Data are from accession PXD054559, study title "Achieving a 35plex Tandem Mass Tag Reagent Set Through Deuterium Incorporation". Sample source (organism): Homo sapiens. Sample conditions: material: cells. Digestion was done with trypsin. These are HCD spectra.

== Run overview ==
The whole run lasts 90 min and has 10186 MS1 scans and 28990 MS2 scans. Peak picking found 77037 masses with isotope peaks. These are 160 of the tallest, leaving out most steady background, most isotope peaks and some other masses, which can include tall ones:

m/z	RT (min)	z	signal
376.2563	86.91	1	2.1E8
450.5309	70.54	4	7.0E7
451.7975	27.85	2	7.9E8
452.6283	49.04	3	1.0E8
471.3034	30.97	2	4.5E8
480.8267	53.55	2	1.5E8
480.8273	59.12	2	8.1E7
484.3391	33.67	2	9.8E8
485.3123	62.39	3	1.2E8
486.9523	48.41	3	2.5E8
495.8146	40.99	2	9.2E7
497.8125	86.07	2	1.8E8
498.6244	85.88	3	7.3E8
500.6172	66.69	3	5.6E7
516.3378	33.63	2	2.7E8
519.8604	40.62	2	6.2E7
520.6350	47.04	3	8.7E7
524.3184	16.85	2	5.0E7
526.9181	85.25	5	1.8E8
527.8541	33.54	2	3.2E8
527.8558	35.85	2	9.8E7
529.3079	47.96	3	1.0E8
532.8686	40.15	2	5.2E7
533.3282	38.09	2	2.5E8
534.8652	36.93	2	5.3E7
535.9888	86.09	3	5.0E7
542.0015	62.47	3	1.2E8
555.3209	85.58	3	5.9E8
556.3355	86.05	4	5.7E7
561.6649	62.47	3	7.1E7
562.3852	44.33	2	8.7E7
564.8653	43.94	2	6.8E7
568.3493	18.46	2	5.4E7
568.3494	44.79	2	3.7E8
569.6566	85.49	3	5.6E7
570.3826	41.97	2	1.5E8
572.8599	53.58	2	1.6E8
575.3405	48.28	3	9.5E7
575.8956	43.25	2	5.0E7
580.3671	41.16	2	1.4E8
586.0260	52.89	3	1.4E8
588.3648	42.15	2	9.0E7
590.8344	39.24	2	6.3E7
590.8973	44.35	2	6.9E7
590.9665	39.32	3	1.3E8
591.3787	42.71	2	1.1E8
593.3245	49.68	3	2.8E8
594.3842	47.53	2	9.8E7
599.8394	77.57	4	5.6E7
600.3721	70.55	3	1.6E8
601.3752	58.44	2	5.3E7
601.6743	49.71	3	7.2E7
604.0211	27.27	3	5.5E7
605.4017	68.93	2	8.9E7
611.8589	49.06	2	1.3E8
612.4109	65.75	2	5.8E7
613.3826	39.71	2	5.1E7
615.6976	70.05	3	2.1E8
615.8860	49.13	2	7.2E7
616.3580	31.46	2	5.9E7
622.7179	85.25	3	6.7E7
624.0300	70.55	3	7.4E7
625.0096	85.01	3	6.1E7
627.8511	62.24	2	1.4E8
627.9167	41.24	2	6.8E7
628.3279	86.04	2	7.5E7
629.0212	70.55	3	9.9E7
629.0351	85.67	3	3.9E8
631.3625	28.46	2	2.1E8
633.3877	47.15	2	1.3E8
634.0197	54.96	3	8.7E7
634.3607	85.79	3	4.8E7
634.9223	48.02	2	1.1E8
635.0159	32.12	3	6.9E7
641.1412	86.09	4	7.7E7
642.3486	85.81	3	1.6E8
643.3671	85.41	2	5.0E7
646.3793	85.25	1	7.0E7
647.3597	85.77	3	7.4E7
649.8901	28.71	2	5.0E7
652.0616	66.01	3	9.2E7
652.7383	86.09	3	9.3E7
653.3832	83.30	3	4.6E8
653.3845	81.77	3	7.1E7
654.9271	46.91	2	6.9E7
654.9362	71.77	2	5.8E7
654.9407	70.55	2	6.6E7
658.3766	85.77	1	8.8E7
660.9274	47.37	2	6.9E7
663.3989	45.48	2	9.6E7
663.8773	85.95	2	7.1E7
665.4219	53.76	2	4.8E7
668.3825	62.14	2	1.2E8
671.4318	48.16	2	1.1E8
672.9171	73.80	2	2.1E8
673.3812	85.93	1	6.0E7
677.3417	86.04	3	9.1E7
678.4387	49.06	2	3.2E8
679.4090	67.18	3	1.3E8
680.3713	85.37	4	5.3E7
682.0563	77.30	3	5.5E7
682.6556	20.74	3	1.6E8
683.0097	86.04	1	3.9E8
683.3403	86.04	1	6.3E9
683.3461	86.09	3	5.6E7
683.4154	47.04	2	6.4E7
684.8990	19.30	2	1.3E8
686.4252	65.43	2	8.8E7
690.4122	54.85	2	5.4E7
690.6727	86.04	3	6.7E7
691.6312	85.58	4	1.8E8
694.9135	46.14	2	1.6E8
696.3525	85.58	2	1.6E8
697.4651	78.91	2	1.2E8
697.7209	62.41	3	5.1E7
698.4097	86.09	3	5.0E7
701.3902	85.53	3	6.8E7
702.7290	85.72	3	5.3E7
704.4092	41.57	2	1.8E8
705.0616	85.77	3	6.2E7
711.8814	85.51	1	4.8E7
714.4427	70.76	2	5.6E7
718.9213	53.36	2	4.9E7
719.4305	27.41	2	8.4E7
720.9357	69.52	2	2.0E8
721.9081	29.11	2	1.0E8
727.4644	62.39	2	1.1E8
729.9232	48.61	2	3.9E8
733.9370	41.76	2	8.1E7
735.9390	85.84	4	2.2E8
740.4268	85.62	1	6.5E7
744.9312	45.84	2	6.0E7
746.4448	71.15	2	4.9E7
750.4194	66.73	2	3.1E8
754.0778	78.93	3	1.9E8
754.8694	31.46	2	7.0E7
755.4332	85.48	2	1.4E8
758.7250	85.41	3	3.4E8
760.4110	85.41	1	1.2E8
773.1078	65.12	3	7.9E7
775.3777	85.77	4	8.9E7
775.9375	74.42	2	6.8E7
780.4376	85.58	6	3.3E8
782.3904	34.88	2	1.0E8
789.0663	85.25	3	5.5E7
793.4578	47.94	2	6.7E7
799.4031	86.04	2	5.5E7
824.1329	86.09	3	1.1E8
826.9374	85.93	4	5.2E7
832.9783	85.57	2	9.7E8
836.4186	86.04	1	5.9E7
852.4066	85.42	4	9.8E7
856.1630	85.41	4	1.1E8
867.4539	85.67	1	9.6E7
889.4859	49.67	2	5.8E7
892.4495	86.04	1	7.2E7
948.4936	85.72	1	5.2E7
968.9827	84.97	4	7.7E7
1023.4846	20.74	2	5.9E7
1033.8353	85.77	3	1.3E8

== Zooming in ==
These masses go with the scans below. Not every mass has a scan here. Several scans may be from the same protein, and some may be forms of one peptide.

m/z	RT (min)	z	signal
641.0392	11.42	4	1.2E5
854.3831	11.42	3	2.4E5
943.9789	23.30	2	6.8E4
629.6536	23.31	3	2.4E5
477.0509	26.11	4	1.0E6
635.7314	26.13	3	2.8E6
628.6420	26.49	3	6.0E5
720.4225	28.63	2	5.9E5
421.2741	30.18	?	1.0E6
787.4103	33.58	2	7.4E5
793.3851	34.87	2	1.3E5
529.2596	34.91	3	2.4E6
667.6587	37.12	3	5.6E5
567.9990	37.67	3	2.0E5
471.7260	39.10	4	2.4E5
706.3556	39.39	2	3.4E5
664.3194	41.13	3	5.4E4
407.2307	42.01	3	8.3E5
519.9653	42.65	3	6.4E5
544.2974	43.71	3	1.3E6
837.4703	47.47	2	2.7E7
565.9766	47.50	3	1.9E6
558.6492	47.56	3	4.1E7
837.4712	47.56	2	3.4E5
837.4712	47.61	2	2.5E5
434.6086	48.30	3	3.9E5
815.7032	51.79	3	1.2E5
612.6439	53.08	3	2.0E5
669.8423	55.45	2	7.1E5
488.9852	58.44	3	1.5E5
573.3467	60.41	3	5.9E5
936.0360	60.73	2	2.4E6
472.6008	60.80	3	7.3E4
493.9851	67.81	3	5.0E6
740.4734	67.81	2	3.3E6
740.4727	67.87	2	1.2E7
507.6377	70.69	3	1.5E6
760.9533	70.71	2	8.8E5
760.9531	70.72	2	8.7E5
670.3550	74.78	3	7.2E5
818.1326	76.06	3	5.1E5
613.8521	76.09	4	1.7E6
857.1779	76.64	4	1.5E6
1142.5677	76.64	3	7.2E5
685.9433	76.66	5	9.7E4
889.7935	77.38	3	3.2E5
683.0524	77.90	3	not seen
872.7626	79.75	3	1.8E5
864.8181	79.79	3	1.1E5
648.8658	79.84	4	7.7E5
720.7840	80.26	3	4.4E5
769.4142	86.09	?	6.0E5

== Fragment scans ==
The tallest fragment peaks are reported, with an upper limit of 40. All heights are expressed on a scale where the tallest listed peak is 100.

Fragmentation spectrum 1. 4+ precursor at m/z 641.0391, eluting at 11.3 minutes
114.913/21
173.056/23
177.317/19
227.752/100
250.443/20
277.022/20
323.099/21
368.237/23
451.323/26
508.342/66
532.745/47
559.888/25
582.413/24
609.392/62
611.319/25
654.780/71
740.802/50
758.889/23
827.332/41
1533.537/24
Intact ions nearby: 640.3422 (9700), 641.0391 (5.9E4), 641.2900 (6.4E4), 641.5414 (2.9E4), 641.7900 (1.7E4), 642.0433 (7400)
Ion assignments: 451.323 is y1, 508.342 is y2, 609.392 is y3, 532.745 is b6²⁺, 654.780 is b8²⁺, 740.802 is b10²⁺, 173.056 is internal DG
Possible identities: {"[TMTpro]-ERDEDDEDGDGDGDGATGK[TMTpro]": "90%"}
From: Methionine aminopeptidase 2 (METAP2, P50579)

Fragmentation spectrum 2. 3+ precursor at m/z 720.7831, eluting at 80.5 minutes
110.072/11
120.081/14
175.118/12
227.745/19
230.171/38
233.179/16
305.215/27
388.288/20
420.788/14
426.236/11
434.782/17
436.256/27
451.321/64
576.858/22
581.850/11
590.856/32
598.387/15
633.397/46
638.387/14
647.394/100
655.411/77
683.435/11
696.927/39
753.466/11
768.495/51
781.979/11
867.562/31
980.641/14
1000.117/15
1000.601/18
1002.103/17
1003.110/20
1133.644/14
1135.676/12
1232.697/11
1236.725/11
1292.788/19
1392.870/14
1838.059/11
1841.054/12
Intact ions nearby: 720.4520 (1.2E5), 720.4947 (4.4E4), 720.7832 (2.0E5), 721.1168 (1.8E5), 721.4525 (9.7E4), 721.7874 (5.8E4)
Ion assignments: 451.321 is y1, 598.387 is y2, 655.411 is y3, 768.495 is y4, 867.562 is y5, 980.641 is y6, 1292.788 is y9, 436.256 is b1, 434.782 is b2²⁺, 590.856 is b5²⁺, 647.394 is b6²⁺, 1392.870 is b7, 696.927 is b7²⁺, 753.466 is b8²⁺, 781.979 is b9²⁺, 638.387 is y3-NH3, 581.850 is b5-H2O²⁺, 426.236 is internal PNTL, 120.081 is imm F, 305.215 is whole tag
Possible identities: {"[TMTpro]-MK[TMTpro]PNTLVLGFK[TMTpro]": "99%"}
From: Solute carrier family 12 member 2 (SLC12A2, P55011)

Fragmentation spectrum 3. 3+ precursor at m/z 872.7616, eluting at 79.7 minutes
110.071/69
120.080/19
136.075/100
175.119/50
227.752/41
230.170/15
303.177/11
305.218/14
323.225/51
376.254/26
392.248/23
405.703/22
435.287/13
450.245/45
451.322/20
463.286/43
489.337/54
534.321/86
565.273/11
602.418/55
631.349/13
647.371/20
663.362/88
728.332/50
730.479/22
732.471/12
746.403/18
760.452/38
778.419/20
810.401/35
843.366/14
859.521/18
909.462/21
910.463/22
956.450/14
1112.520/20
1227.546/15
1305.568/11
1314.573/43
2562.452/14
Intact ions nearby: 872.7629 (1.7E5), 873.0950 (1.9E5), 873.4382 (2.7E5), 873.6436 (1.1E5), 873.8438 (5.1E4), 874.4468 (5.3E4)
Ion assignments: 175.119 is y1, 631.349 is y6, 778.419 is y7, 909.462 is y8, 376.254 is b1, 489.337 is b2, 602.418 is b3, 730.479 is b4, 859.521 is b5, 120.080 is imm F, 910.463 is y8 iso1
Possible identities: {"[TMTpro]-AILQENGC[Carbamidomethyl]LSDSDMFSQAGLR": "90%"}
From: Leucine-rich PPR motif-containing protein, mitochondrial (LRPPRC, P42704)

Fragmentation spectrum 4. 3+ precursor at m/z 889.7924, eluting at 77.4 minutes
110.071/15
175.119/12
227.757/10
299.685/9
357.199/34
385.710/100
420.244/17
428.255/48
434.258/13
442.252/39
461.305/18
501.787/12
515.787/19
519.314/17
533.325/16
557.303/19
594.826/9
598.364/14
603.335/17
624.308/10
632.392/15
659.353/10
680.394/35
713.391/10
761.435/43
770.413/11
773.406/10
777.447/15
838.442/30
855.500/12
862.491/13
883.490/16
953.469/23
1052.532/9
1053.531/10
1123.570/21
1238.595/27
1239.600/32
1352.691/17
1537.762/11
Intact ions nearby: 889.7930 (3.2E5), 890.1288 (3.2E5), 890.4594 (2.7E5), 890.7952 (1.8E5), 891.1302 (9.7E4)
Ion assignments: 175.119 is y1, 624.308 is y5, 838.442 is y7, 953.469 is y8, 1052.532 is y9, 1123.570 is y10, 1238.595 is y11, 461.305 is b2, 598.364 is b3, 299.685 is b3²⁺, 713.391 is b4, 357.199 is b4²⁺, 770.413 is b5, 385.710 is b5²⁺, 883.490 is b6, 442.252 is b6²⁺, 515.787 is b7²⁺, 594.826 is b9²⁺, 557.303 is b8-H2O²⁺, 855.500 is a6, 110.071 is imm H, 1053.531 is y9 iso1, 1239.600 is y11 iso1
Possible identities: {"[TMTpro]-GVHDGLFTGQIDAVDTLNATYR": "99%"}
From: Protein lin-9 homolog (LIN9, Q5TKA1)

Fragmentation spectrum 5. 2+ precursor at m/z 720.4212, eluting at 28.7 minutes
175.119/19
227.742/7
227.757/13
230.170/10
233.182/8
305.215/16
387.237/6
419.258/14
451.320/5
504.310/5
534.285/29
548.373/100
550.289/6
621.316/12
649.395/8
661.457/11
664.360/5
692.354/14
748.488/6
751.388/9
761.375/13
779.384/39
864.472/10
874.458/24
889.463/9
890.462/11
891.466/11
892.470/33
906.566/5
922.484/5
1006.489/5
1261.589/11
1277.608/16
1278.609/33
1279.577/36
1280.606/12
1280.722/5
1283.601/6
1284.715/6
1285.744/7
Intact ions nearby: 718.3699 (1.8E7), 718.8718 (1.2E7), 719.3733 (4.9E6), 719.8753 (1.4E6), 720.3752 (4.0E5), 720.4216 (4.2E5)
Ion assignments: 451.320 is y1, 548.373 is y2, 661.457 is y3, 748.488 is y4, 906.566 is y6, 419.258 is b1, 534.285 is b2, 621.316 is b3, 692.354 is b4, 779.384 is b5, 892.470 is b6, 761.375 is b5-H2O, 874.458 is b6-H2O, 664.360 is a4, 751.388 is a5, 864.472 is a6, 305.215 is whole tag
Possible identities: {"[TMTpro]-NDSASLPK[TMTpro]": "99%"}
From: UPF0688 protein C1orf174 (C1orf174, Q8IYL3)

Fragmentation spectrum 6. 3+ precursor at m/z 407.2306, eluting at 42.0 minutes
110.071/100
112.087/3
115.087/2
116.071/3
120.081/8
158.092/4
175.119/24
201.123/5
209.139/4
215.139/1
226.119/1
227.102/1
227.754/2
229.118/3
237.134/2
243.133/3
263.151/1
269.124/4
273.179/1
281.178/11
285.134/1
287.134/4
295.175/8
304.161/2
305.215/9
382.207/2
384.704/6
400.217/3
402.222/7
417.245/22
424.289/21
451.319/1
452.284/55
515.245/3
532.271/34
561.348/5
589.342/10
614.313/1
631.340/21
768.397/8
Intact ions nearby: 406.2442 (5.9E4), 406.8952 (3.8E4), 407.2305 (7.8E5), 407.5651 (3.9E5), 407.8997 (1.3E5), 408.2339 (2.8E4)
Ion assignments: 175.119 is y1, 304.161 is y2, 417.245 is y3, 532.271 is y4, 631.340 is y5, 768.397 is y6, 384.704 is y6²⁺, 452.284 is b1, 589.342 is b2, 295.175 is b2²⁺, 402.222 is b4²⁺, 158.092 is y1-NH3, 287.134 is y2-NH3, 400.217 is y3-NH3, 515.245 is y4-NH3, 614.313 is y5-NH3, 424.289 is a1, 561.348 is a2, 201.123 is internal DL-CO, 209.139 is internal HV-CO, 215.139 is internal LE-CO, 229.118 is internal DL, 237.134 is internal HV, 243.133 is internal LE, 110.071 is imm H, 112.087 is imm R-NH3, 120.081 is imm F, 305.215 is whole tag
Possible identities: {"[TMTpro]-FHVDLER": "99%"}
From: 5-aminolevulinate synthase, non-specific, mitochondrial (ALAS1, P13196)

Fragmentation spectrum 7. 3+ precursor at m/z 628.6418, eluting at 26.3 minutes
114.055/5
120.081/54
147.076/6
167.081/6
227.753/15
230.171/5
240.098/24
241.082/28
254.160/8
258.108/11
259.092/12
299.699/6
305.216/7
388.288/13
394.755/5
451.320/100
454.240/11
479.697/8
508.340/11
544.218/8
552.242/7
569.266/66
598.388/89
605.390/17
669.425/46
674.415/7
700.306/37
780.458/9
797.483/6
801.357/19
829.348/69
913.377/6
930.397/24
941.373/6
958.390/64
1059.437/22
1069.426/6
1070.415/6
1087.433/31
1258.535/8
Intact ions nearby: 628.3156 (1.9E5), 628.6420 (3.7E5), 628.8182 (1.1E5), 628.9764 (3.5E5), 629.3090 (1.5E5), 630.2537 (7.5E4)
Ion assignments: 451.320 is y1, 598.388 is y2, 299.699 is y2²⁺, 669.425 is y3, 797.483 is y4, 254.160 is b2, 454.240 is b4, 569.266 is b5, 700.306 is b6, 829.348 is b7, 958.390 is b8, 479.697 is b8²⁺, 1087.433 is b9, 544.218 is b9²⁺, 780.458 is y4-NH3, 552.242 is b5-NH3, 941.373 is b8-NH3, 1069.426 is b9-H2O, 1070.415 is b9-NH3, 801.357 is a7, 930.397 is a8, 1059.437 is a9, 240.098 is internal EQ-H2O, 241.082 is internal EE-H2O, 258.108 is internal EQ, 259.092 is internal EE, 120.081 is imm F, 305.216 is whole tag
Possible identities: {"RPAEDMEEEQAFK[TMTpro]": "99%"}
From: Heterogeneous nuclear ribonucleoprotein K (HNRNPK, P61978)

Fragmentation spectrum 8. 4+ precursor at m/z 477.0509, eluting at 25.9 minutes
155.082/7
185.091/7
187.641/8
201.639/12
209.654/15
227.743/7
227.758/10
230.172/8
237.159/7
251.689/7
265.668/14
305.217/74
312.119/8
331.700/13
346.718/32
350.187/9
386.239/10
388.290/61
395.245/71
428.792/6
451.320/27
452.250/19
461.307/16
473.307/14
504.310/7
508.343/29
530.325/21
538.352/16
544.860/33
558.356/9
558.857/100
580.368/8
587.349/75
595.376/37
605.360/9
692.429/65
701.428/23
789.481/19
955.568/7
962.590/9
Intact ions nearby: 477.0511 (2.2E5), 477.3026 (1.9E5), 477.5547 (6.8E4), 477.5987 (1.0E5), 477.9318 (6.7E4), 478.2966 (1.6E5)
Ion assignments: 451.320 is y1, 508.343 is y2, 595.376 is y3, 692.429 is y4, 346.718 is y4²⁺, 789.481 is y5, 395.245 is y5²⁺, 473.307 is b2, 530.325 is b3, 587.349 is b4, 558.857 is b6²⁺, 386.239 is y5-H2O²⁺, 155.082 is internal GP, 185.091 is internal PS, 305.217 is whole tag
Possible identities: {"[TMTpro]-PAGGPK[TMTpro]PPSGK[TMTpro]": "99%"}
From: T-complex protein 1 subunit theta (CCT8, P50990)

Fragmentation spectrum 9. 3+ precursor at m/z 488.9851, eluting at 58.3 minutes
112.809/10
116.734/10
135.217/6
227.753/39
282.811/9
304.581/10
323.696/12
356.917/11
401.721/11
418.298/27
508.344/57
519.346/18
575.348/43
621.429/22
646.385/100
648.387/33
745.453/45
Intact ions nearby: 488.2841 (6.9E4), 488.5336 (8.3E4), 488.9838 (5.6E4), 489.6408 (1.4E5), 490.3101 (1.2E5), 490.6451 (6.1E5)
Ion assignments: 508.344 is y2, 621.429 is y3, 575.348 is b4, 646.385 is b5, 745.453 is b6
Possible identities: {"[TMTpro]-AGAAAVVLGK[TMTpro]": "99%"}
From: Kelch domain-containing protein 8B (KLHDC8B, Q8IXV7)

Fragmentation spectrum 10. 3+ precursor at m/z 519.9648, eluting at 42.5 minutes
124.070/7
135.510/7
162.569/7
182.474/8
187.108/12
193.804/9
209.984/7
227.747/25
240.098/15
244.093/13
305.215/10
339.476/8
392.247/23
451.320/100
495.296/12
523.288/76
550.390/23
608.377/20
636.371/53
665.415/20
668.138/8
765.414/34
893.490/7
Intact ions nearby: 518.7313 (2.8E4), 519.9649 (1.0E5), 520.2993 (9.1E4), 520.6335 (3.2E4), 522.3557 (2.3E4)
Ion assignments: 451.320 is y1, 550.390 is y2, 665.415 is y3, 392.247 is b1, 523.288 is b2, 636.371 is b3, 765.414 is b4, 495.296 is a2, 608.377 is a3, 244.093 is internal QD, 305.215 is whole tag
Possible identities: {"[TMTpro]-SMIEQDVK[TMTpro]": "99%"}
From: TBC1 domain family member 5 (TBC1D5, Q92609)

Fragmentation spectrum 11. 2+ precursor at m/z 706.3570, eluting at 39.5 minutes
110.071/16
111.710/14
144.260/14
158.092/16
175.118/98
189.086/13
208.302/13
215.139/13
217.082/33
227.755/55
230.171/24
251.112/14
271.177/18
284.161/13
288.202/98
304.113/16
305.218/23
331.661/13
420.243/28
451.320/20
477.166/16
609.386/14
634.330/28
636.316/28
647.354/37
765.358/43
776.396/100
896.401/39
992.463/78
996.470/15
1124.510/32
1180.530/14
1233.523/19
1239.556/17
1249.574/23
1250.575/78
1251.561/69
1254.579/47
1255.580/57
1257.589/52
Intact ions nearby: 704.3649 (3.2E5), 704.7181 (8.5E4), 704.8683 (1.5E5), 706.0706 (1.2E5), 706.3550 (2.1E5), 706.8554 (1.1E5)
Ion assignments: 175.118 is y1, 288.202 is y2, 647.354 is y5, 776.396 is y6, 992.463 is y8, 420.243 is b1, 636.316 is b3, 765.358 is b4, 896.401 is b5, 1124.510 is b7, 158.092 is y1-NH3, 271.177 is y2-NH3, 189.086 is internal TD-CO, 217.082 is internal TD, 477.166 is internal TDEM
Possible identities: {"[TMTpro]-N[Deamidated]TDEMVELR": "99%"}
From: Heterogeneous nuclear ribonucleoprotein K (HNRNPK, P61978)

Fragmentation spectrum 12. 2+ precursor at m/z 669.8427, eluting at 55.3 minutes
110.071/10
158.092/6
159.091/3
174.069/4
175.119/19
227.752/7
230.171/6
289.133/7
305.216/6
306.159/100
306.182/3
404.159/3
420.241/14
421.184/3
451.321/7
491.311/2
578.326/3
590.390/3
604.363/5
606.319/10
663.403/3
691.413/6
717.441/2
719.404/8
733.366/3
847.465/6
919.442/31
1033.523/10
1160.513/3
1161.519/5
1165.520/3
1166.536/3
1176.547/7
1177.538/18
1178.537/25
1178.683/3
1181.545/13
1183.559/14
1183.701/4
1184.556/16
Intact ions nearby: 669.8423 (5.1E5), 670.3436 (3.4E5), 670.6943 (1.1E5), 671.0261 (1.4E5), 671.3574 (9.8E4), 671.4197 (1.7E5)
Ion assignments: 175.119 is y1, 306.159 is y2, 421.184 is y3, 733.366 is y6, 919.442 is y7, 420.241 is b1, 606.319 is b2, 719.404 is b3, 847.465 is b4, 1033.523 is b6, 158.092 is y1-NH3, 289.133 is y2-NH3, 404.159 is y3-NH3, 578.326 is a2, 691.413 is a3, 159.091 is imm W, 305.216 is whole tag
Possible identities: {"[TMTpro]-DWLQADMR": "99%"}
From: Solute carrier family 12 member 2 (SLC12A2, P55011)

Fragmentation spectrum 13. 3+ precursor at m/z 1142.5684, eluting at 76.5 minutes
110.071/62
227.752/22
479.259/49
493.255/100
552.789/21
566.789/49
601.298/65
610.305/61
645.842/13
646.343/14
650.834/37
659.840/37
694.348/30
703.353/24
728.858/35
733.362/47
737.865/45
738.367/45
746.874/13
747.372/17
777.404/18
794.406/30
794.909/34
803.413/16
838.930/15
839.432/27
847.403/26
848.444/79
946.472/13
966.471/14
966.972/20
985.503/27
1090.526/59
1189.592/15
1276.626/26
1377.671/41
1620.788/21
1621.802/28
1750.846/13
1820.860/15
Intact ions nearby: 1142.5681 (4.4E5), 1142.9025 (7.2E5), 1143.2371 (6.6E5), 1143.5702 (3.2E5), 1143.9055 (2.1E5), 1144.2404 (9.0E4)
Ion assignments: 733.362 is y6, 847.403 is y7, 946.472 is y8, 1090.526 is y10, 1189.592 is y11, 1276.626 is y12, 1377.671 is y13, 1620.788 is y16, 1820.860 is y18, 777.404 is b5, 848.444 is b6, 985.503 is b7, 493.255 is b7²⁺, 566.789 is b8²⁺, 610.305 is b9²⁺, 659.840 is b10²⁺, 703.353 is b11²⁺, 746.874 is b12²⁺, 803.413 is b13²⁺, 838.930 is b14²⁺, 646.343 is b3-NH3, 601.298 is b9-H2O²⁺, 650.834 is b10-H2O²⁺, 694.348 is b11-H2O²⁺, 737.865 is b12-H2O²⁺, 794.406 is b13-H2O²⁺, 966.471 is b17-H2O²⁺, 966.972 is b17-NH3²⁺, 110.071 is imm H, 738.367 is b12-H2O²⁺ iso1, 747.372 is b12²⁺ iso1, 794.909 is b13-H2O²⁺ iso1, 839.432 is b14²⁺ iso1, 1621.802 is y16 iso1
Possible identities: {"[TMTpro]-TEQGGAHFSVSSLAEGSVTSVGSVNPAENFR": "99%"}
From: X-ray repair cross-complementing protein 5 (XRCC5, P13010)

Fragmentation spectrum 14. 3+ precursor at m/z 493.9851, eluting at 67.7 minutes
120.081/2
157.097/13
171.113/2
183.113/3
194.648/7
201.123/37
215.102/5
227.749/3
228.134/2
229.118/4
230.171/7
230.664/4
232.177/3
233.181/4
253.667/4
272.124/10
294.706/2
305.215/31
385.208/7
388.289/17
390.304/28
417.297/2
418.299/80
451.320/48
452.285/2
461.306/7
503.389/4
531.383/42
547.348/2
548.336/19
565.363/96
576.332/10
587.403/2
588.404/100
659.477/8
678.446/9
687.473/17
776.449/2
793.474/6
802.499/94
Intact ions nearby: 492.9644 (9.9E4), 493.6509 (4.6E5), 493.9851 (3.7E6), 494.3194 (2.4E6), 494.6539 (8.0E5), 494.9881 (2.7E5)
Ion assignments: 451.320 is y1, 565.363 is y2, 678.446 is y3, 793.474 is y4, 418.299 is b1, 531.383 is b2, 588.404 is b3, 687.473 is b4, 802.499 is b5, 548.336 is y2-NH3, 776.449 is y4-NH3, 390.304 is a1, 503.389 is a2, 659.477 is a4, 157.097 is internal GV, 171.113 is internal IG, 201.123 is internal DI-CO, 215.102 is internal VD, 228.134 is internal IN, 229.118 is internal DI, 272.124 is internal GVD, 385.208 is internal IGVD, 305.215 is whole tag
Possible identities: {"[TMTpro]-IIGVDINK[TMTpro]": "99%"}
From: Alcohol dehydrogenase class-3 (ADH5, P11766)

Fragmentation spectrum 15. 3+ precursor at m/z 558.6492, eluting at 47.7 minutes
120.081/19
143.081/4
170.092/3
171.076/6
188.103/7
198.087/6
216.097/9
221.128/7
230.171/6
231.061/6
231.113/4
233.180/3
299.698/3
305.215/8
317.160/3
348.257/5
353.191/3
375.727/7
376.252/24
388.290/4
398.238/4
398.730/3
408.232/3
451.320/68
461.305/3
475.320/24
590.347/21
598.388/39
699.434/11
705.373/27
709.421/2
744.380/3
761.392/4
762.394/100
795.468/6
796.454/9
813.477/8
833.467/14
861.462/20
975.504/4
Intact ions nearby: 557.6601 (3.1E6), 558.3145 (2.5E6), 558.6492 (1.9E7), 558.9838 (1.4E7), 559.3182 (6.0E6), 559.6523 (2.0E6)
Ion assignments: 451.320 is y1, 598.388 is y2, 299.698 is y2²⁺, 699.434 is y3, 813.477 is y4, 376.252 is b1, 475.320 is b2, 590.347 is b3, 705.373 is b4, 762.394 is b5, 861.462 is b6, 975.504 is b7, 795.468 is y4-H2O, 796.454 is y4-NH3, 398.238 is y4-H2O²⁺, 398.730 is y4-NH3²⁺, 744.380 is b5-H2O, 348.257 is a1, 833.467 is a6, 188.103 is internal NT-CO, 198.087 is internal NT-H2O, 216.097 is internal NT, 231.061 is internal DD, 120.081 is imm F, 305.215 is whole tag
Possible identities: {"[TMTpro]-AVDDGVNTFK[TMTpro]": "99%"}
From: T-complex protein 1 subunit theta (CCT8, P50990)

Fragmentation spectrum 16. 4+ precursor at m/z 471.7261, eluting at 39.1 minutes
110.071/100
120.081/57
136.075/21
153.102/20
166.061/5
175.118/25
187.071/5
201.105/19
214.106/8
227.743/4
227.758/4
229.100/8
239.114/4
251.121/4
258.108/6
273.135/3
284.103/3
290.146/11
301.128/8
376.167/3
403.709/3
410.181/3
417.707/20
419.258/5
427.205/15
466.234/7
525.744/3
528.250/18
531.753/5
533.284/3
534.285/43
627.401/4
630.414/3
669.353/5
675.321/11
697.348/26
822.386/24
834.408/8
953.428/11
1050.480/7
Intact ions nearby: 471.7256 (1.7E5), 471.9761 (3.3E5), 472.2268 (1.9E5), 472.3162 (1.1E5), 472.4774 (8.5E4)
Ion assignments: 175.118 is y1, 290.146 is y2, 427.205 is y3, 214.106 is y3²⁺, 528.250 is y4, 675.321 is y5, 822.386 is y6, 953.428 is y7, 1050.480 is y8, 525.744 is y8²⁺, 419.258 is b1, 534.285 is b2, 697.348 is b3, 834.408 is b4, 417.707 is b4²⁺, 466.234 is b5²⁺, 531.753 is b6²⁺, 410.181 is y3-NH3, 669.353 is a3, 201.105 is internal PM-CO, 229.100 is internal PM, 239.114 is internal TH, 273.135 is internal YH-CO, 301.128 is internal YH, 376.167 is internal PMF, 110.071 is imm H, 120.081 is imm F, 136.075 is imm Y
Possible identities: {"[TMTpro]-NDYHPMFFTHDR": "99%"}
From: Engulfment and cell motility protein 2 (ELMO2, Q96JJ3)

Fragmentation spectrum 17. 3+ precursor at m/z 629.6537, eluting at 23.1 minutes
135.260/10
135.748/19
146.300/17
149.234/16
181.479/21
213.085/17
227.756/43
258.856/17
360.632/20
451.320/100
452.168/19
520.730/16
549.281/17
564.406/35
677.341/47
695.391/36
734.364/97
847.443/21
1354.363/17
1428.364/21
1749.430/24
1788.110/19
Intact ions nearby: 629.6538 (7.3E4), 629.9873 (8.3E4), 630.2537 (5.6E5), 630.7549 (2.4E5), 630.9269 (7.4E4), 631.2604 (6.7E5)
Ion assignments: 451.320 is y1, 695.391 is y3, 549.281 is b2, 677.341 is b3, 734.364 is b4, 847.443 is b5
Possible identities: {"[TMTpro]-EDQGIETDDEK[TMTpro]": "99%"}
From: Isoform 5 of Rab GTPase-activating protein 1-like (RABGAP1L, Q5R372-5) (or a close relative)

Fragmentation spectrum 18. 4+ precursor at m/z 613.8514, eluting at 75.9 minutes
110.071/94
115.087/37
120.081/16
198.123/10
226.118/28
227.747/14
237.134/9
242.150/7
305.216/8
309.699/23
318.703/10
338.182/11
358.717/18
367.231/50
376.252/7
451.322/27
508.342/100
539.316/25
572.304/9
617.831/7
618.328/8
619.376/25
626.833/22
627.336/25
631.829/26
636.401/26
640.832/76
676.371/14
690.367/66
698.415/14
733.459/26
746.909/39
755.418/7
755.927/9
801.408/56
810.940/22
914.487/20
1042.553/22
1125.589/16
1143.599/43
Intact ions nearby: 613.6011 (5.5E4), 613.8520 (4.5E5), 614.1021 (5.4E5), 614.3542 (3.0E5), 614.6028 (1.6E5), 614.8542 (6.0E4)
Ion assignments: 451.322 is y1, 508.342 is y2, 636.401 is y3, 318.703 is y3²⁺, 733.459 is y4, 367.231 is y4²⁺, 376.252 is b1, 539.316 is b2, 801.408 is b4, 914.487 is b5, 1042.553 is b6, 1143.599 is b7, 640.832 is b8²⁺, 690.367 is b9²⁺, 746.909 is b10²⁺, 810.940 is b11²⁺, 619.376 is y3-NH3, 358.717 is y4-NH3²⁺, 1125.589 is b7-H2O, 631.829 is b8-H2O²⁺, 198.123 is internal PQ-CO, 226.118 is internal PQ, 237.134 is internal HV, 242.150 is internal LQ, 338.182 is internal THV, 110.071 is imm H, 120.081 is imm F, 305.216 is whole tag
Possible identities: {"[TMTpro]-AYFDLQTHVIQVPQGK[TMTpro]": "99%"}
From: PHD finger protein 10 (PHF10, Q8WUB8)

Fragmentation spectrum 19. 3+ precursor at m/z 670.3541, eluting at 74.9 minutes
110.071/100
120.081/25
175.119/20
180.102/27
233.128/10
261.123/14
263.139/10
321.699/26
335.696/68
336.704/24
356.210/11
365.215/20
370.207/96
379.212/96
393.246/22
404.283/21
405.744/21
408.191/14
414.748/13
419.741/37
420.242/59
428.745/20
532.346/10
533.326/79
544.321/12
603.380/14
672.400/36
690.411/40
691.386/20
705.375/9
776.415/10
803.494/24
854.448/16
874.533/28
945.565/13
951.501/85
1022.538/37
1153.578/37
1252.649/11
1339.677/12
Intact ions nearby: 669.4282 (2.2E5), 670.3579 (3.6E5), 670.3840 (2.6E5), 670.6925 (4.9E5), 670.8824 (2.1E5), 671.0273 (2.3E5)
Ion assignments: 175.119 is y1, 544.321 is y4, 691.386 is y5, 854.448 is y6, 951.501 is y7, 1022.538 is y8, 1153.578 is y9, 1252.649 is y10, 1339.677 is y11, 420.242 is b1, 533.326 is b2, 335.696 is b3²⁺, 379.212 is b4²⁺, 428.745 is b5²⁺, 370.207 is b4-H2O²⁺, 419.741 is b5-H2O²⁺, 233.128 is internal PY-CO, 261.123 is internal PY, 408.191 is internal PYF, 110.071 is imm H, 120.081 is imm F
Possible identities: {"[TMTpro]-DLHSVMAPYFLQQR": "90%"}
From: Polyamine-modulated factor 1 (PMF1, Q6P1K2)

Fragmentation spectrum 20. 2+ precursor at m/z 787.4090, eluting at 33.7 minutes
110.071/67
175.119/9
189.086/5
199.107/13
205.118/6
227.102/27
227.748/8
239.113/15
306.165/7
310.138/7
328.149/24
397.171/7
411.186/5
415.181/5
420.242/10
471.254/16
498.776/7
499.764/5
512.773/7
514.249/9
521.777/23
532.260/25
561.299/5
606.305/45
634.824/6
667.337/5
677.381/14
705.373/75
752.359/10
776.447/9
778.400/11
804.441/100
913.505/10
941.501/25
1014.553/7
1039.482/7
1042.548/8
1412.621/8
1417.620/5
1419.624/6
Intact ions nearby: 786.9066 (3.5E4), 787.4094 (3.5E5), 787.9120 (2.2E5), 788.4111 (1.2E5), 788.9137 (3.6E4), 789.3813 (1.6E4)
Ion assignments: 205.118 is y2, 306.165 is y3, 532.260 is y5, 420.242 is b1, 606.305 is b3, 705.373 is b4, 804.441 is b5, 941.501 is b6, 471.254 is b6²⁺, 1042.548 is b7, 521.777 is b7²⁺, 634.824 is b9²⁺, 514.249 is y5-H2O, 752.359 is y7-H2O, 512.773 is b7-H2O²⁺, 561.299 is b8-H2O²⁺, 677.381 is a4, 776.447 is a5, 913.505 is a6, 1014.553 is a7, 778.400 is precursor-H2O²⁺, 189.086 is internal TS, 199.107 is internal TP, 227.102 is internal PE, 239.113 is internal HT, 310.138 is internal TPE-H2O, 328.149 is internal TPE, 415.181 is internal PETS, 110.071 is imm H
Possible identities: {"[TMTpro]-N[Deamidated]GEVVHTPETSV": "99%"}
From: Monocarboxylate transporter 4 (SLC16A3, O15427)

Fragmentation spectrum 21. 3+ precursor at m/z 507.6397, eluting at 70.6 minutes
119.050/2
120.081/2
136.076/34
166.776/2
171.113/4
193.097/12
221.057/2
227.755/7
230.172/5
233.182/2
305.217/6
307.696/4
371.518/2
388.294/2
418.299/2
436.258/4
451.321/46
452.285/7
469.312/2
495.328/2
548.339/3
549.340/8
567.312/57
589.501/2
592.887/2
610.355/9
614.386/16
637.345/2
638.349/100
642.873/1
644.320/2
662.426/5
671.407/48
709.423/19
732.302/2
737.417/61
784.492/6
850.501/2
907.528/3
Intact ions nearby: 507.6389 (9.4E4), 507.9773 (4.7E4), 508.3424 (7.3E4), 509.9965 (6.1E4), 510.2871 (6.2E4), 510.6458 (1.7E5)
Ion assignments: 451.321 is y1, 614.386 is y2, 307.696 is y2²⁺, 671.407 is y3, 784.492 is y4, 452.285 is b1, 567.312 is b2, 638.349 is b3, 737.417 is b4, 850.501 is b5, 907.528 is b6, 610.355 is a3, 709.423 is a4, 171.113 is internal AV, 120.081 is imm F, 136.076 is imm Y, 305.217 is whole tag
Possible identities: {"[TMTpro]-FDAVIGYK[TMTpro]": "99%"}
From: Estradiol 17-beta-dehydrogenase 11 (HSD17B11, Q8NBQ5)

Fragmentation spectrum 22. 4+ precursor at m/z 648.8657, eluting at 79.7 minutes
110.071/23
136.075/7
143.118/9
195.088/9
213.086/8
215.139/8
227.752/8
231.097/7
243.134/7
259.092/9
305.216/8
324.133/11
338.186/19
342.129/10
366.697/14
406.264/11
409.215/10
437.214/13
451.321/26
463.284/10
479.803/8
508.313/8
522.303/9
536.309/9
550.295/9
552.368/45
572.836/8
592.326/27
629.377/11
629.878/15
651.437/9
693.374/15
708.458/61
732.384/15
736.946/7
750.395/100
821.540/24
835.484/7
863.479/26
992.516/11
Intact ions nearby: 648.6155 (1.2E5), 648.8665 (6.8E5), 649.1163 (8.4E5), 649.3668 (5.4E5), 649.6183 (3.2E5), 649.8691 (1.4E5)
Ion assignments: 451.321 is y1, 552.368 is y2, 651.437 is y3, 708.458 is y4, 821.540 is y5, 479.803 is y6²⁺, 508.313 is y7²⁺, 572.836 is y8²⁺, 629.377 is y9²⁺, 406.264 is b1, 463.284 is b2, 592.326 is b3, 693.374 is b4, 750.395 is b5, 863.479 is b6, 992.516 is b7, 732.384 is b5-H2O, 835.484 is a6, 195.088 is internal GH, 213.086 is internal ET-H2O, 215.139 is internal TI, 231.097 is internal ET, 243.134 is internal IE, 259.092 is internal EE, 324.133 is internal EGH, 437.214 is internal LEGH, 110.071 is imm H, 305.216 is whole tag, 629.878 is y9²⁺ iso1
Possible identities: {"[TMTpro]-TGETGIEETILEGHLGVTK[TMTpro]": "99%"}
From: Ubiquitin carboxyl-terminal hydrolase 9X (USP9X, Q93008)

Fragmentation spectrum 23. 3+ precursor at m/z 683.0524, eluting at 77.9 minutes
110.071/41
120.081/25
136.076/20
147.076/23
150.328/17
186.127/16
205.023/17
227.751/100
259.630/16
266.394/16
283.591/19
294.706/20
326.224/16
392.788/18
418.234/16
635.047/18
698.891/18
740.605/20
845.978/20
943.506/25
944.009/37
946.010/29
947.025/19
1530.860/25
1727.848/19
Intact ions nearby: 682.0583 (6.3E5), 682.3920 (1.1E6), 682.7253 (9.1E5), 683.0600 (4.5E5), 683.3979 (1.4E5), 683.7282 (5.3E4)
Ion assignments: none made
Possible identities: unassigned

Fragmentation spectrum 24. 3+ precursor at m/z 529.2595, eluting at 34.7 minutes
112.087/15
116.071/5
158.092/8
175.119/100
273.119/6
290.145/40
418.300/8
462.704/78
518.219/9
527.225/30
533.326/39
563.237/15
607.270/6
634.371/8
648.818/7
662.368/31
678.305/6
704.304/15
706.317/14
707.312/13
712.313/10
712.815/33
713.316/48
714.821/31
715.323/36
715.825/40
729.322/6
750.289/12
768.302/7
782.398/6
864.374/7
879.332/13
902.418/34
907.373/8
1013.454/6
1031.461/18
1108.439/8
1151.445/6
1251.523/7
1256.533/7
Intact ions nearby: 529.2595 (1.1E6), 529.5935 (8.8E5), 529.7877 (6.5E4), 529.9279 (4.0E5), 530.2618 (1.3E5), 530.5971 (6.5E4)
Ion assignments: 175.119 is y1, 290.145 is y2, 563.237 is y5, 462.704 is y8²⁺, 527.225 is y9²⁺, 418.300 is b1, 533.326 is b2, 662.368 is b3, 158.092 is y1-NH3, 273.119 is y2-NH3, 907.373 is y8-NH3, 518.219 is y9-H2O²⁺, 1151.445 is y10-NH3, 634.371 is a3, 112.087 is imm R-NH3
Possible identities: {"[TMTpro]-IDEPLEGSEDR with a sodium ion in place of a proton (+21.982 Da); the site is not settled": "90%"}
From: Heterogeneous nuclear ribonucleoprotein K (HNRNPK, P61978)

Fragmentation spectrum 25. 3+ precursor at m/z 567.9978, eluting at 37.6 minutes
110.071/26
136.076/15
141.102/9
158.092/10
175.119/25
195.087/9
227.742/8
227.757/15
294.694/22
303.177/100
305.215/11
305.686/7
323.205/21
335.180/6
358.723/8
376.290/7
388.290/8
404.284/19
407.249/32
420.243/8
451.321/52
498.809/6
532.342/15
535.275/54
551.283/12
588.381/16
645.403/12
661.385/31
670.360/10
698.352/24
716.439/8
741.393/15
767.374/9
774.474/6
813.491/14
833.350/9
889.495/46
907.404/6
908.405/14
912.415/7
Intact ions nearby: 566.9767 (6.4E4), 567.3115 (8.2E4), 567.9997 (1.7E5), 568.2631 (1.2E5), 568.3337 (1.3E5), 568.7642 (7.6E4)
Ion assignments: 451.321 is y1, 588.381 is y2, 294.694 is y2²⁺, 645.403 is y3, 323.205 is y3²⁺, 716.439 is y4, 358.723 is y4²⁺, 813.491 is y5, 407.249 is y5²⁺, 404.284 is b1, 532.342 is b2, 661.385 is b3, 774.474 is b4, 889.495 is b5, 376.290 is a1, 195.087 is internal GH, 110.071 is imm H, 305.215 is whole tag
Possible identities: {"[TMTpro]-VQELDPAGHK[TMTpro]": "99%"}
From: Ankyrin repeat domain-containing protein 11 (ANKRD11, Q6UB99)

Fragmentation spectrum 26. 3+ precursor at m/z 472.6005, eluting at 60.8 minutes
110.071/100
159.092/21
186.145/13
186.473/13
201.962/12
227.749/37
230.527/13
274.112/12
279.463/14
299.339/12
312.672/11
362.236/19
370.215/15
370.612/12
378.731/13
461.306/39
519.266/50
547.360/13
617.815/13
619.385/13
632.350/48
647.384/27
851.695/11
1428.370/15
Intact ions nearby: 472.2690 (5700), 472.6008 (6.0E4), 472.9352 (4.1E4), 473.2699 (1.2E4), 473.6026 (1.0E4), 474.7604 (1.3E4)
Ion assignments: 519.266 is y4, 632.350 is y5, 362.236 is b1, 461.306 is b2, 647.384 is b3, 619.385 is a3, 110.071 is imm H, 159.092 is imm W
Possible identities: {"[TMTpro]-GVWHLGWTR": "99%"}
From: Interferon-induced helicase C domain-containing protein 1 (IFIH1, Q9BYX4)

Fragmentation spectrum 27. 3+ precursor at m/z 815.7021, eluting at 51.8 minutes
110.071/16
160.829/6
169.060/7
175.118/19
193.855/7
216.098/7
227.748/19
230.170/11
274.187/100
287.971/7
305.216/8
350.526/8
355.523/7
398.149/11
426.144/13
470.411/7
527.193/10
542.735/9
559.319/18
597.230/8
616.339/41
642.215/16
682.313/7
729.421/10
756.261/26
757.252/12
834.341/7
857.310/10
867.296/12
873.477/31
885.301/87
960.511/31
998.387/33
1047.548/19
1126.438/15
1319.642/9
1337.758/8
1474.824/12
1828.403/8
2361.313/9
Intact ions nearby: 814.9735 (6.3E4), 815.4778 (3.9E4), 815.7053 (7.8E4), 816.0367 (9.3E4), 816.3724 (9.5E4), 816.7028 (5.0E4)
Ion assignments: 175.118 is y1, 274.187 is y2, 559.319 is y5, 616.339 is y6, 729.421 is y7, 873.477 is y9, 960.511 is y10, 1047.548 is y11, 1319.642 is y14, 426.144 is b3, 527.193 is b4, 642.215 is b5, 756.261 is b6, 885.301 is b7, 998.387 is b8, 1126.438 is b9, 867.296 is b7-H2O, 398.149 is a3, 857.310 is a7, 216.098 is internal TN, 110.071 is imm H
Possible identities: {"[Acetyl]-MDHTDNELQGTNSSGSLGGLDVR": "99%"}
From: E3 ubiquitin-protein ligase Hakai (CBLL1, Q75N03)

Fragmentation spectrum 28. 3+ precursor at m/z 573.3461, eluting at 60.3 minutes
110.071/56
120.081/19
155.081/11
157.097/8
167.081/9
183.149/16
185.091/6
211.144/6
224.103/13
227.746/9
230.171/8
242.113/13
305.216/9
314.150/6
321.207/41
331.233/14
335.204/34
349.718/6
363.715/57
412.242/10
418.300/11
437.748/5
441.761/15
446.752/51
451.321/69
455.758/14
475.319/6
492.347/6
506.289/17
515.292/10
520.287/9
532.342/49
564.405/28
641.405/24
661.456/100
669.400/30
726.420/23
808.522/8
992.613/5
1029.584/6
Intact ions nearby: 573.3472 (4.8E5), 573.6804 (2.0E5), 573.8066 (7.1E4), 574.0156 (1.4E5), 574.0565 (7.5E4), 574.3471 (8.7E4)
Ion assignments: 451.321 is y1, 564.405 is y2, 661.456 is y3, 331.233 is y3²⁺, 808.522 is y4, 992.613 is y6, 418.300 is b1, 475.319 is b2, 532.342 is b3, 669.400 is b4, 335.204 is b4²⁺, 726.420 is b5, 363.715 is b5²⁺, 412.242 is b6²⁺, 455.758 is b7²⁺, 446.752 is b7-H2O²⁺, 520.287 is b8-H2O²⁺, 641.405 is a4, 155.081 is internal GP, 157.097 is internal PS-CO, 167.081 is internal PS-H2O, 183.149 is internal PL-CO, 185.091 is internal PS, 211.144 is internal PL, 224.103 is internal GPS-H2O, 242.113 is internal GPS, 110.071 is imm H, 120.081 is imm F, 305.216 is whole tag
Possible identities: {"[TMTpro]-LGGHGPSFPLK[TMTpro]": "99%"}
From: X-ray repair cross-complementing protein 5 (XRCC5, P13010)

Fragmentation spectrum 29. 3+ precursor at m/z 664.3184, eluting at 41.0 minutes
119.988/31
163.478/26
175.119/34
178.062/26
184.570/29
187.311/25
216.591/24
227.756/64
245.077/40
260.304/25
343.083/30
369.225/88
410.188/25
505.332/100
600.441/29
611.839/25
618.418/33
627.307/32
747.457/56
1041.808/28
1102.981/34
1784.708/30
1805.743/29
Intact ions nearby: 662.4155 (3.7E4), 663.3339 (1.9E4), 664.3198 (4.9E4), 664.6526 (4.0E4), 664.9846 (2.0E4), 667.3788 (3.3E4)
Ion assignments: 175.119 is y1, 369.225 is y3, 627.307 is y5, 505.332 is b2, 618.418 is b3, 747.457 is b4
Possible identities: {"[TMTpro]-SILEEDEEDEEPPR": "90%"}
From: PWWP domain-containing DNA repair factor 3A (PWWP3A, Q2TAK8)

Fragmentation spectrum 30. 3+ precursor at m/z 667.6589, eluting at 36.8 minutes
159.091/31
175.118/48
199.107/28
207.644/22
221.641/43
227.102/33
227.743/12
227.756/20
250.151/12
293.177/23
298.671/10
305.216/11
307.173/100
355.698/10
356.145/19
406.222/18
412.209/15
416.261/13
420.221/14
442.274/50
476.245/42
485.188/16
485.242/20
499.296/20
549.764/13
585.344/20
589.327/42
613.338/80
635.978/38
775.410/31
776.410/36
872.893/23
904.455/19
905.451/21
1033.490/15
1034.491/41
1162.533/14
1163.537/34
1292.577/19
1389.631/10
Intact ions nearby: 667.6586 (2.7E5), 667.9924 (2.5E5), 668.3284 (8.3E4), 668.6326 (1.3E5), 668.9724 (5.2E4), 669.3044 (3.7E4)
Ion assignments: 175.118 is y1, 476.245 is y4, 589.327 is y5, 775.410 is y6, 904.455 is y7, 1033.490 is y8, 1162.533 is y9, 442.274 is b1, 221.641 is b1²⁺, 499.296 is b2, 250.151 is b2²⁺, 613.338 is b3, 307.173 is b3²⁺, 355.698 is b4²⁺, 420.221 is b5²⁺, 585.344 is a3, 199.107 is internal PE-CO, 227.102 is internal PE, 356.145 is internal PEE, 485.188 is internal PEEE, 159.091 is imm W, 305.216 is whole tag, 905.451 is y7 iso1
Possible identities: {"[TMTpro]-HGNPEEEEWLTAER": "99%"}
From: Ubiquitin carboxyl-terminal hydrolase 9X (USP9X, Q93008)

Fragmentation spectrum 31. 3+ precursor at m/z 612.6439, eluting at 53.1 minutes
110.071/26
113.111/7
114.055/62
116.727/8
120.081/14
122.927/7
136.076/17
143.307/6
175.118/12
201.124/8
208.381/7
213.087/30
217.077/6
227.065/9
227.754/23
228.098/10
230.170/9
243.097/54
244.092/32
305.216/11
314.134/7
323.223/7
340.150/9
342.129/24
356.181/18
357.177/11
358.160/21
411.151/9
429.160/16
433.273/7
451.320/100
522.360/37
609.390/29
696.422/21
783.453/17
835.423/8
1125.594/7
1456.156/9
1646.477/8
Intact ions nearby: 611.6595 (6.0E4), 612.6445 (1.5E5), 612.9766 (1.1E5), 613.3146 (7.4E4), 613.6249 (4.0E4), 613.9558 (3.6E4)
Ion assignments: 451.320 is y1, 522.360 is y2, 609.390 is y3, 696.422 is y4, 783.453 is y5, 114.055 is b1, 243.097 is b2, 356.181 is b3, 213.087 is internal PD, 244.092 is internal DQ, 340.150 is internal ELD-H2O, 342.129 is internal PDE, 357.177 is internal LDQ, 358.160 is internal ELD, 429.160 is internal PDES, 305.216 is whole tag
Possible identities: {"[Acetyl]-AELDQLPDESSSAK[TMTpro]": "99%"}
From: Protein lin-9 homolog (LIN9, Q5TKA1)

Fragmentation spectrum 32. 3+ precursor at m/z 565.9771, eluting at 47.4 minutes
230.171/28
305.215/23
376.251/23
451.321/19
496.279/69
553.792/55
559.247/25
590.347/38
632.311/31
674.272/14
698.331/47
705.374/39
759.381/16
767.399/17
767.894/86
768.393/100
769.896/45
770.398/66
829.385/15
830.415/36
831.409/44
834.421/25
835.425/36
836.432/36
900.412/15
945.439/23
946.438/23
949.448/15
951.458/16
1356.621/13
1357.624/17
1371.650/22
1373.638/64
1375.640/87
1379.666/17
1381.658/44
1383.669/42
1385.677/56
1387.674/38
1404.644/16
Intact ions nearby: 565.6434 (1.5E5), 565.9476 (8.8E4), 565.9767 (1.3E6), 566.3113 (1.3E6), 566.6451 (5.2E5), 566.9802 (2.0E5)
Ion assignments: none made
Possible identities: no reliable match

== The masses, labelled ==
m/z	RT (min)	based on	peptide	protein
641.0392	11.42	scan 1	[TMTpro]-ERDEDDEDGDGDGDGATGK[TMTpro]	METAP2
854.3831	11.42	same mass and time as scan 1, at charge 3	[TMTpro]-ERDEDDEDGDGDGDGATGK[TMTpro]	METAP2
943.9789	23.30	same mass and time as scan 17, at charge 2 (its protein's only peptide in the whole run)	[TMTpro]-EDQGIETDDEK[TMTpro]	RABGAP1L (or a close relative) (rests on one peptide)
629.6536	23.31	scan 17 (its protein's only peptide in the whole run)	[TMTpro]-EDQGIETDDEK[TMTpro]	RABGAP1L (or a close relative) (rests on one peptide)
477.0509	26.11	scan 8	[TMTpro]-PAGGPK[TMTpro]PPSGK[TMTpro]	CCT8
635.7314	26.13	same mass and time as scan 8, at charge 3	[TMTpro]-PAGGPK[TMTpro]PPSGK[TMTpro]	CCT8
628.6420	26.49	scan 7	RPAEDMEEEQAFK[TMTpro]	HNRNPK
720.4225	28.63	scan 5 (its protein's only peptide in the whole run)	[TMTpro]-NDSASLPK[TMTpro]	C1orf174 (rests on one peptide)
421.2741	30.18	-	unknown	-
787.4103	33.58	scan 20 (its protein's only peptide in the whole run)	[TMTpro]-N[Deamidated]GEVVHTPETSV	SLC16A3 (rests on one peptide)
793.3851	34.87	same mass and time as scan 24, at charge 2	[TMTpro]-IDEPLEGSEDR with a sodium ion in place of a proton (+21.982 Da) (unlocalised)	HNRNPK
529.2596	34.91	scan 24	[TMTpro]-IDEPLEGSEDR plus a sodium ion in place of a proton (+21.982 Da), site not determined	HNRNPK
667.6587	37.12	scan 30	[TMTpro]-HGNPEEEEWLTAER	USP9X
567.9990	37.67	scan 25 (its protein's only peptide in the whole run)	[TMTpro]-VQELDPAGHK[TMTpro]	ANKRD11 (rests on one peptide)
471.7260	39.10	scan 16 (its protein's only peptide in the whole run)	[TMTpro]-NDYHPMFFTHDR	ELMO2 (rests on one peptide)
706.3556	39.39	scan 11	[TMTpro]-N[Deamidated]TDEMVELR	HNRNPK
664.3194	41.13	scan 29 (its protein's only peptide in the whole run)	[TMTpro]-SILEEDEEDEEPPR	PWWP3A (rests on one peptide)
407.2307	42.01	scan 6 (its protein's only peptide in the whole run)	[TMTpro]-FHVDLER	ALAS1 (rests on one peptide)
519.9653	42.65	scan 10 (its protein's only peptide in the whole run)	[TMTpro]-SMIEQDVK[TMTpro]	TBC1D5 (rests on one peptide)
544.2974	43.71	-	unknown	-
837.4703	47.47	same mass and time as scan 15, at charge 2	[TMTpro]-AVDDGVNTFK[TMTpro]	CCT8
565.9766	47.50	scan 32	unknown	-
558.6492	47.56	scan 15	[TMTpro]-AVDDGVNTFK[TMTpro]	CCT8
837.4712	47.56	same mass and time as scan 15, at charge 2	[TMTpro]-AVDDGVNTFK[TMTpro]	CCT8
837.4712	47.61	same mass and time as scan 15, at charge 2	[TMTpro]-AVDDGVNTFK[TMTpro]	CCT8
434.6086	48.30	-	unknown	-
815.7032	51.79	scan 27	[Acetyl]-MDHTDNELQGTNSSGSLGGLDVR	CBLL1
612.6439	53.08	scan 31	[Acetyl]-AELDQLPDESSSAK[TMTpro]	LIN9
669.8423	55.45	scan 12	[TMTpro]-DWLQADMR	SLC12A2
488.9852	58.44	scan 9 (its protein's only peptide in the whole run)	[TMTpro]-AGAAAVVLGK[TMTpro]	KLHDC8B (rests on one peptide)
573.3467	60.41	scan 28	[TMTpro]-LGGHGPSFPLK[TMTpro]	XRCC5
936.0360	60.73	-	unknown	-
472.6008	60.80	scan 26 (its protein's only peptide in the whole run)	[TMTpro]-GVWHLGWTR	IFIH1 (rests on one peptide)
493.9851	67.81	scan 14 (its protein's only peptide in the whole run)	[TMTpro]-IIGVDINK[TMTpro]	ADH5 (rests on one peptide)
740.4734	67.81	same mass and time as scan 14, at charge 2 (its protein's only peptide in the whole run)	[TMTpro]-IIGVDINK[TMTpro]	ADH5 (rests on one peptide)
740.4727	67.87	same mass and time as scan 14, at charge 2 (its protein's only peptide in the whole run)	[TMTpro]-IIGVDINK[TMTpro]	ADH5 (rests on one peptide)
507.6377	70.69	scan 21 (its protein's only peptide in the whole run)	[TMTpro]-FDAVIGYK[TMTpro]	HSD17B11 (rests on one peptide)
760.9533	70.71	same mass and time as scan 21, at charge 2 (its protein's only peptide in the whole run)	[TMTpro]-FDAVIGYK[TMTpro]	HSD17B11 (rests on one peptide)
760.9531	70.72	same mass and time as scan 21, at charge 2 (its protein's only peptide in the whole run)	[TMTpro]-FDAVIGYK[TMTpro]	HSD17B11 (rests on one peptide)
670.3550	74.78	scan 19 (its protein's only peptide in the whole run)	[TMTpro]-DLHSVMAPYFLQQR	PMF1 (rests on one peptide)
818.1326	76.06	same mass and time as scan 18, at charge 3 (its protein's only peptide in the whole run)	[TMTpro]-AYFDLQTHVIQVPQGK[TMTpro]	PHF10 (rests on one peptide)
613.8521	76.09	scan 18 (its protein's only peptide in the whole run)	[TMTpro]-AYFDLQTHVIQVPQGK[TMTpro]	PHF10 (rests on one peptide)
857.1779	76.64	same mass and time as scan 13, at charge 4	[TMTpro]-TEQGGAHFSVSSLAEGSVTSVGSVNPAENFR	XRCC5
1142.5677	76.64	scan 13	[TMTpro]-TEQGGAHFSVSSLAEGSVTSVGSVNPAENFR	XRCC5
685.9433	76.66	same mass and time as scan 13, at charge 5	[TMTpro]-TEQGGAHFSVSSLAEGSVTSVGSVNPAENFR	XRCC5
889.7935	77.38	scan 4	[TMTpro]-GVHDGLFTGQIDAVDTLNATYR	LIN9
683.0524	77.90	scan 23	unknown	-
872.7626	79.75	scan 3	[TMTpro]-AILQENGC[Carbamidomethyl]LSDSDMFSQAGLR	LRPPRC
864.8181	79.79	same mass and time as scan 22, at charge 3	[TMTpro]-TGETGIEETILEGHLGVTK[TMTpro]	USP9X
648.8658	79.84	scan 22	[TMTpro]-TGETGIEETILEGHLGVTK[TMTpro]	USP9X
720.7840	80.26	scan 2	[TMTpro]-MK[TMTpro]PNTLVLGFK[TMTpro]	SLC12A2
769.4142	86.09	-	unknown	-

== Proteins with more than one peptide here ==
- Scans 2 and 12: 2 peptides of Solute carrier family 12 member 2 (SLC12A2, P55011). These scans cover residues 879-889 and 891-898 of its 1212 residues.
- Scans 4 and 31: 2 peptides of Protein lin-9 homolog (LIN9, Q5TKA1). These scans cover residues 2-15 and 232-253 of its 542 residues.
- Scans 7, 11 and 24: 3 peptides of Heterogeneous nuclear ribonucleoprotein K (HNRNPK, P61978). These scans cover residues 22-34, 38-46 and 423-433 of its 463 residues.
- Scans 8 and 15: 2 peptides of T-complex protein 1 subunit theta (CCT8, P50990). These scans cover residues 391-400 and 529-539 of its 548 residues.
- Scans 13 and 28: 2 peptides of X-ray repair cross-complementing protein 5 (XRCC5, P13010). These scans cover residues 185-195 and 569-599 of its 732 residues.
- Scans 22 and 30: 2 peptides of Ubiquitin carboxyl-terminal hydrolase 9X (USP9X, Q93008). These scans cover residues 372-385 and 1417-1435 of its 2554 residues.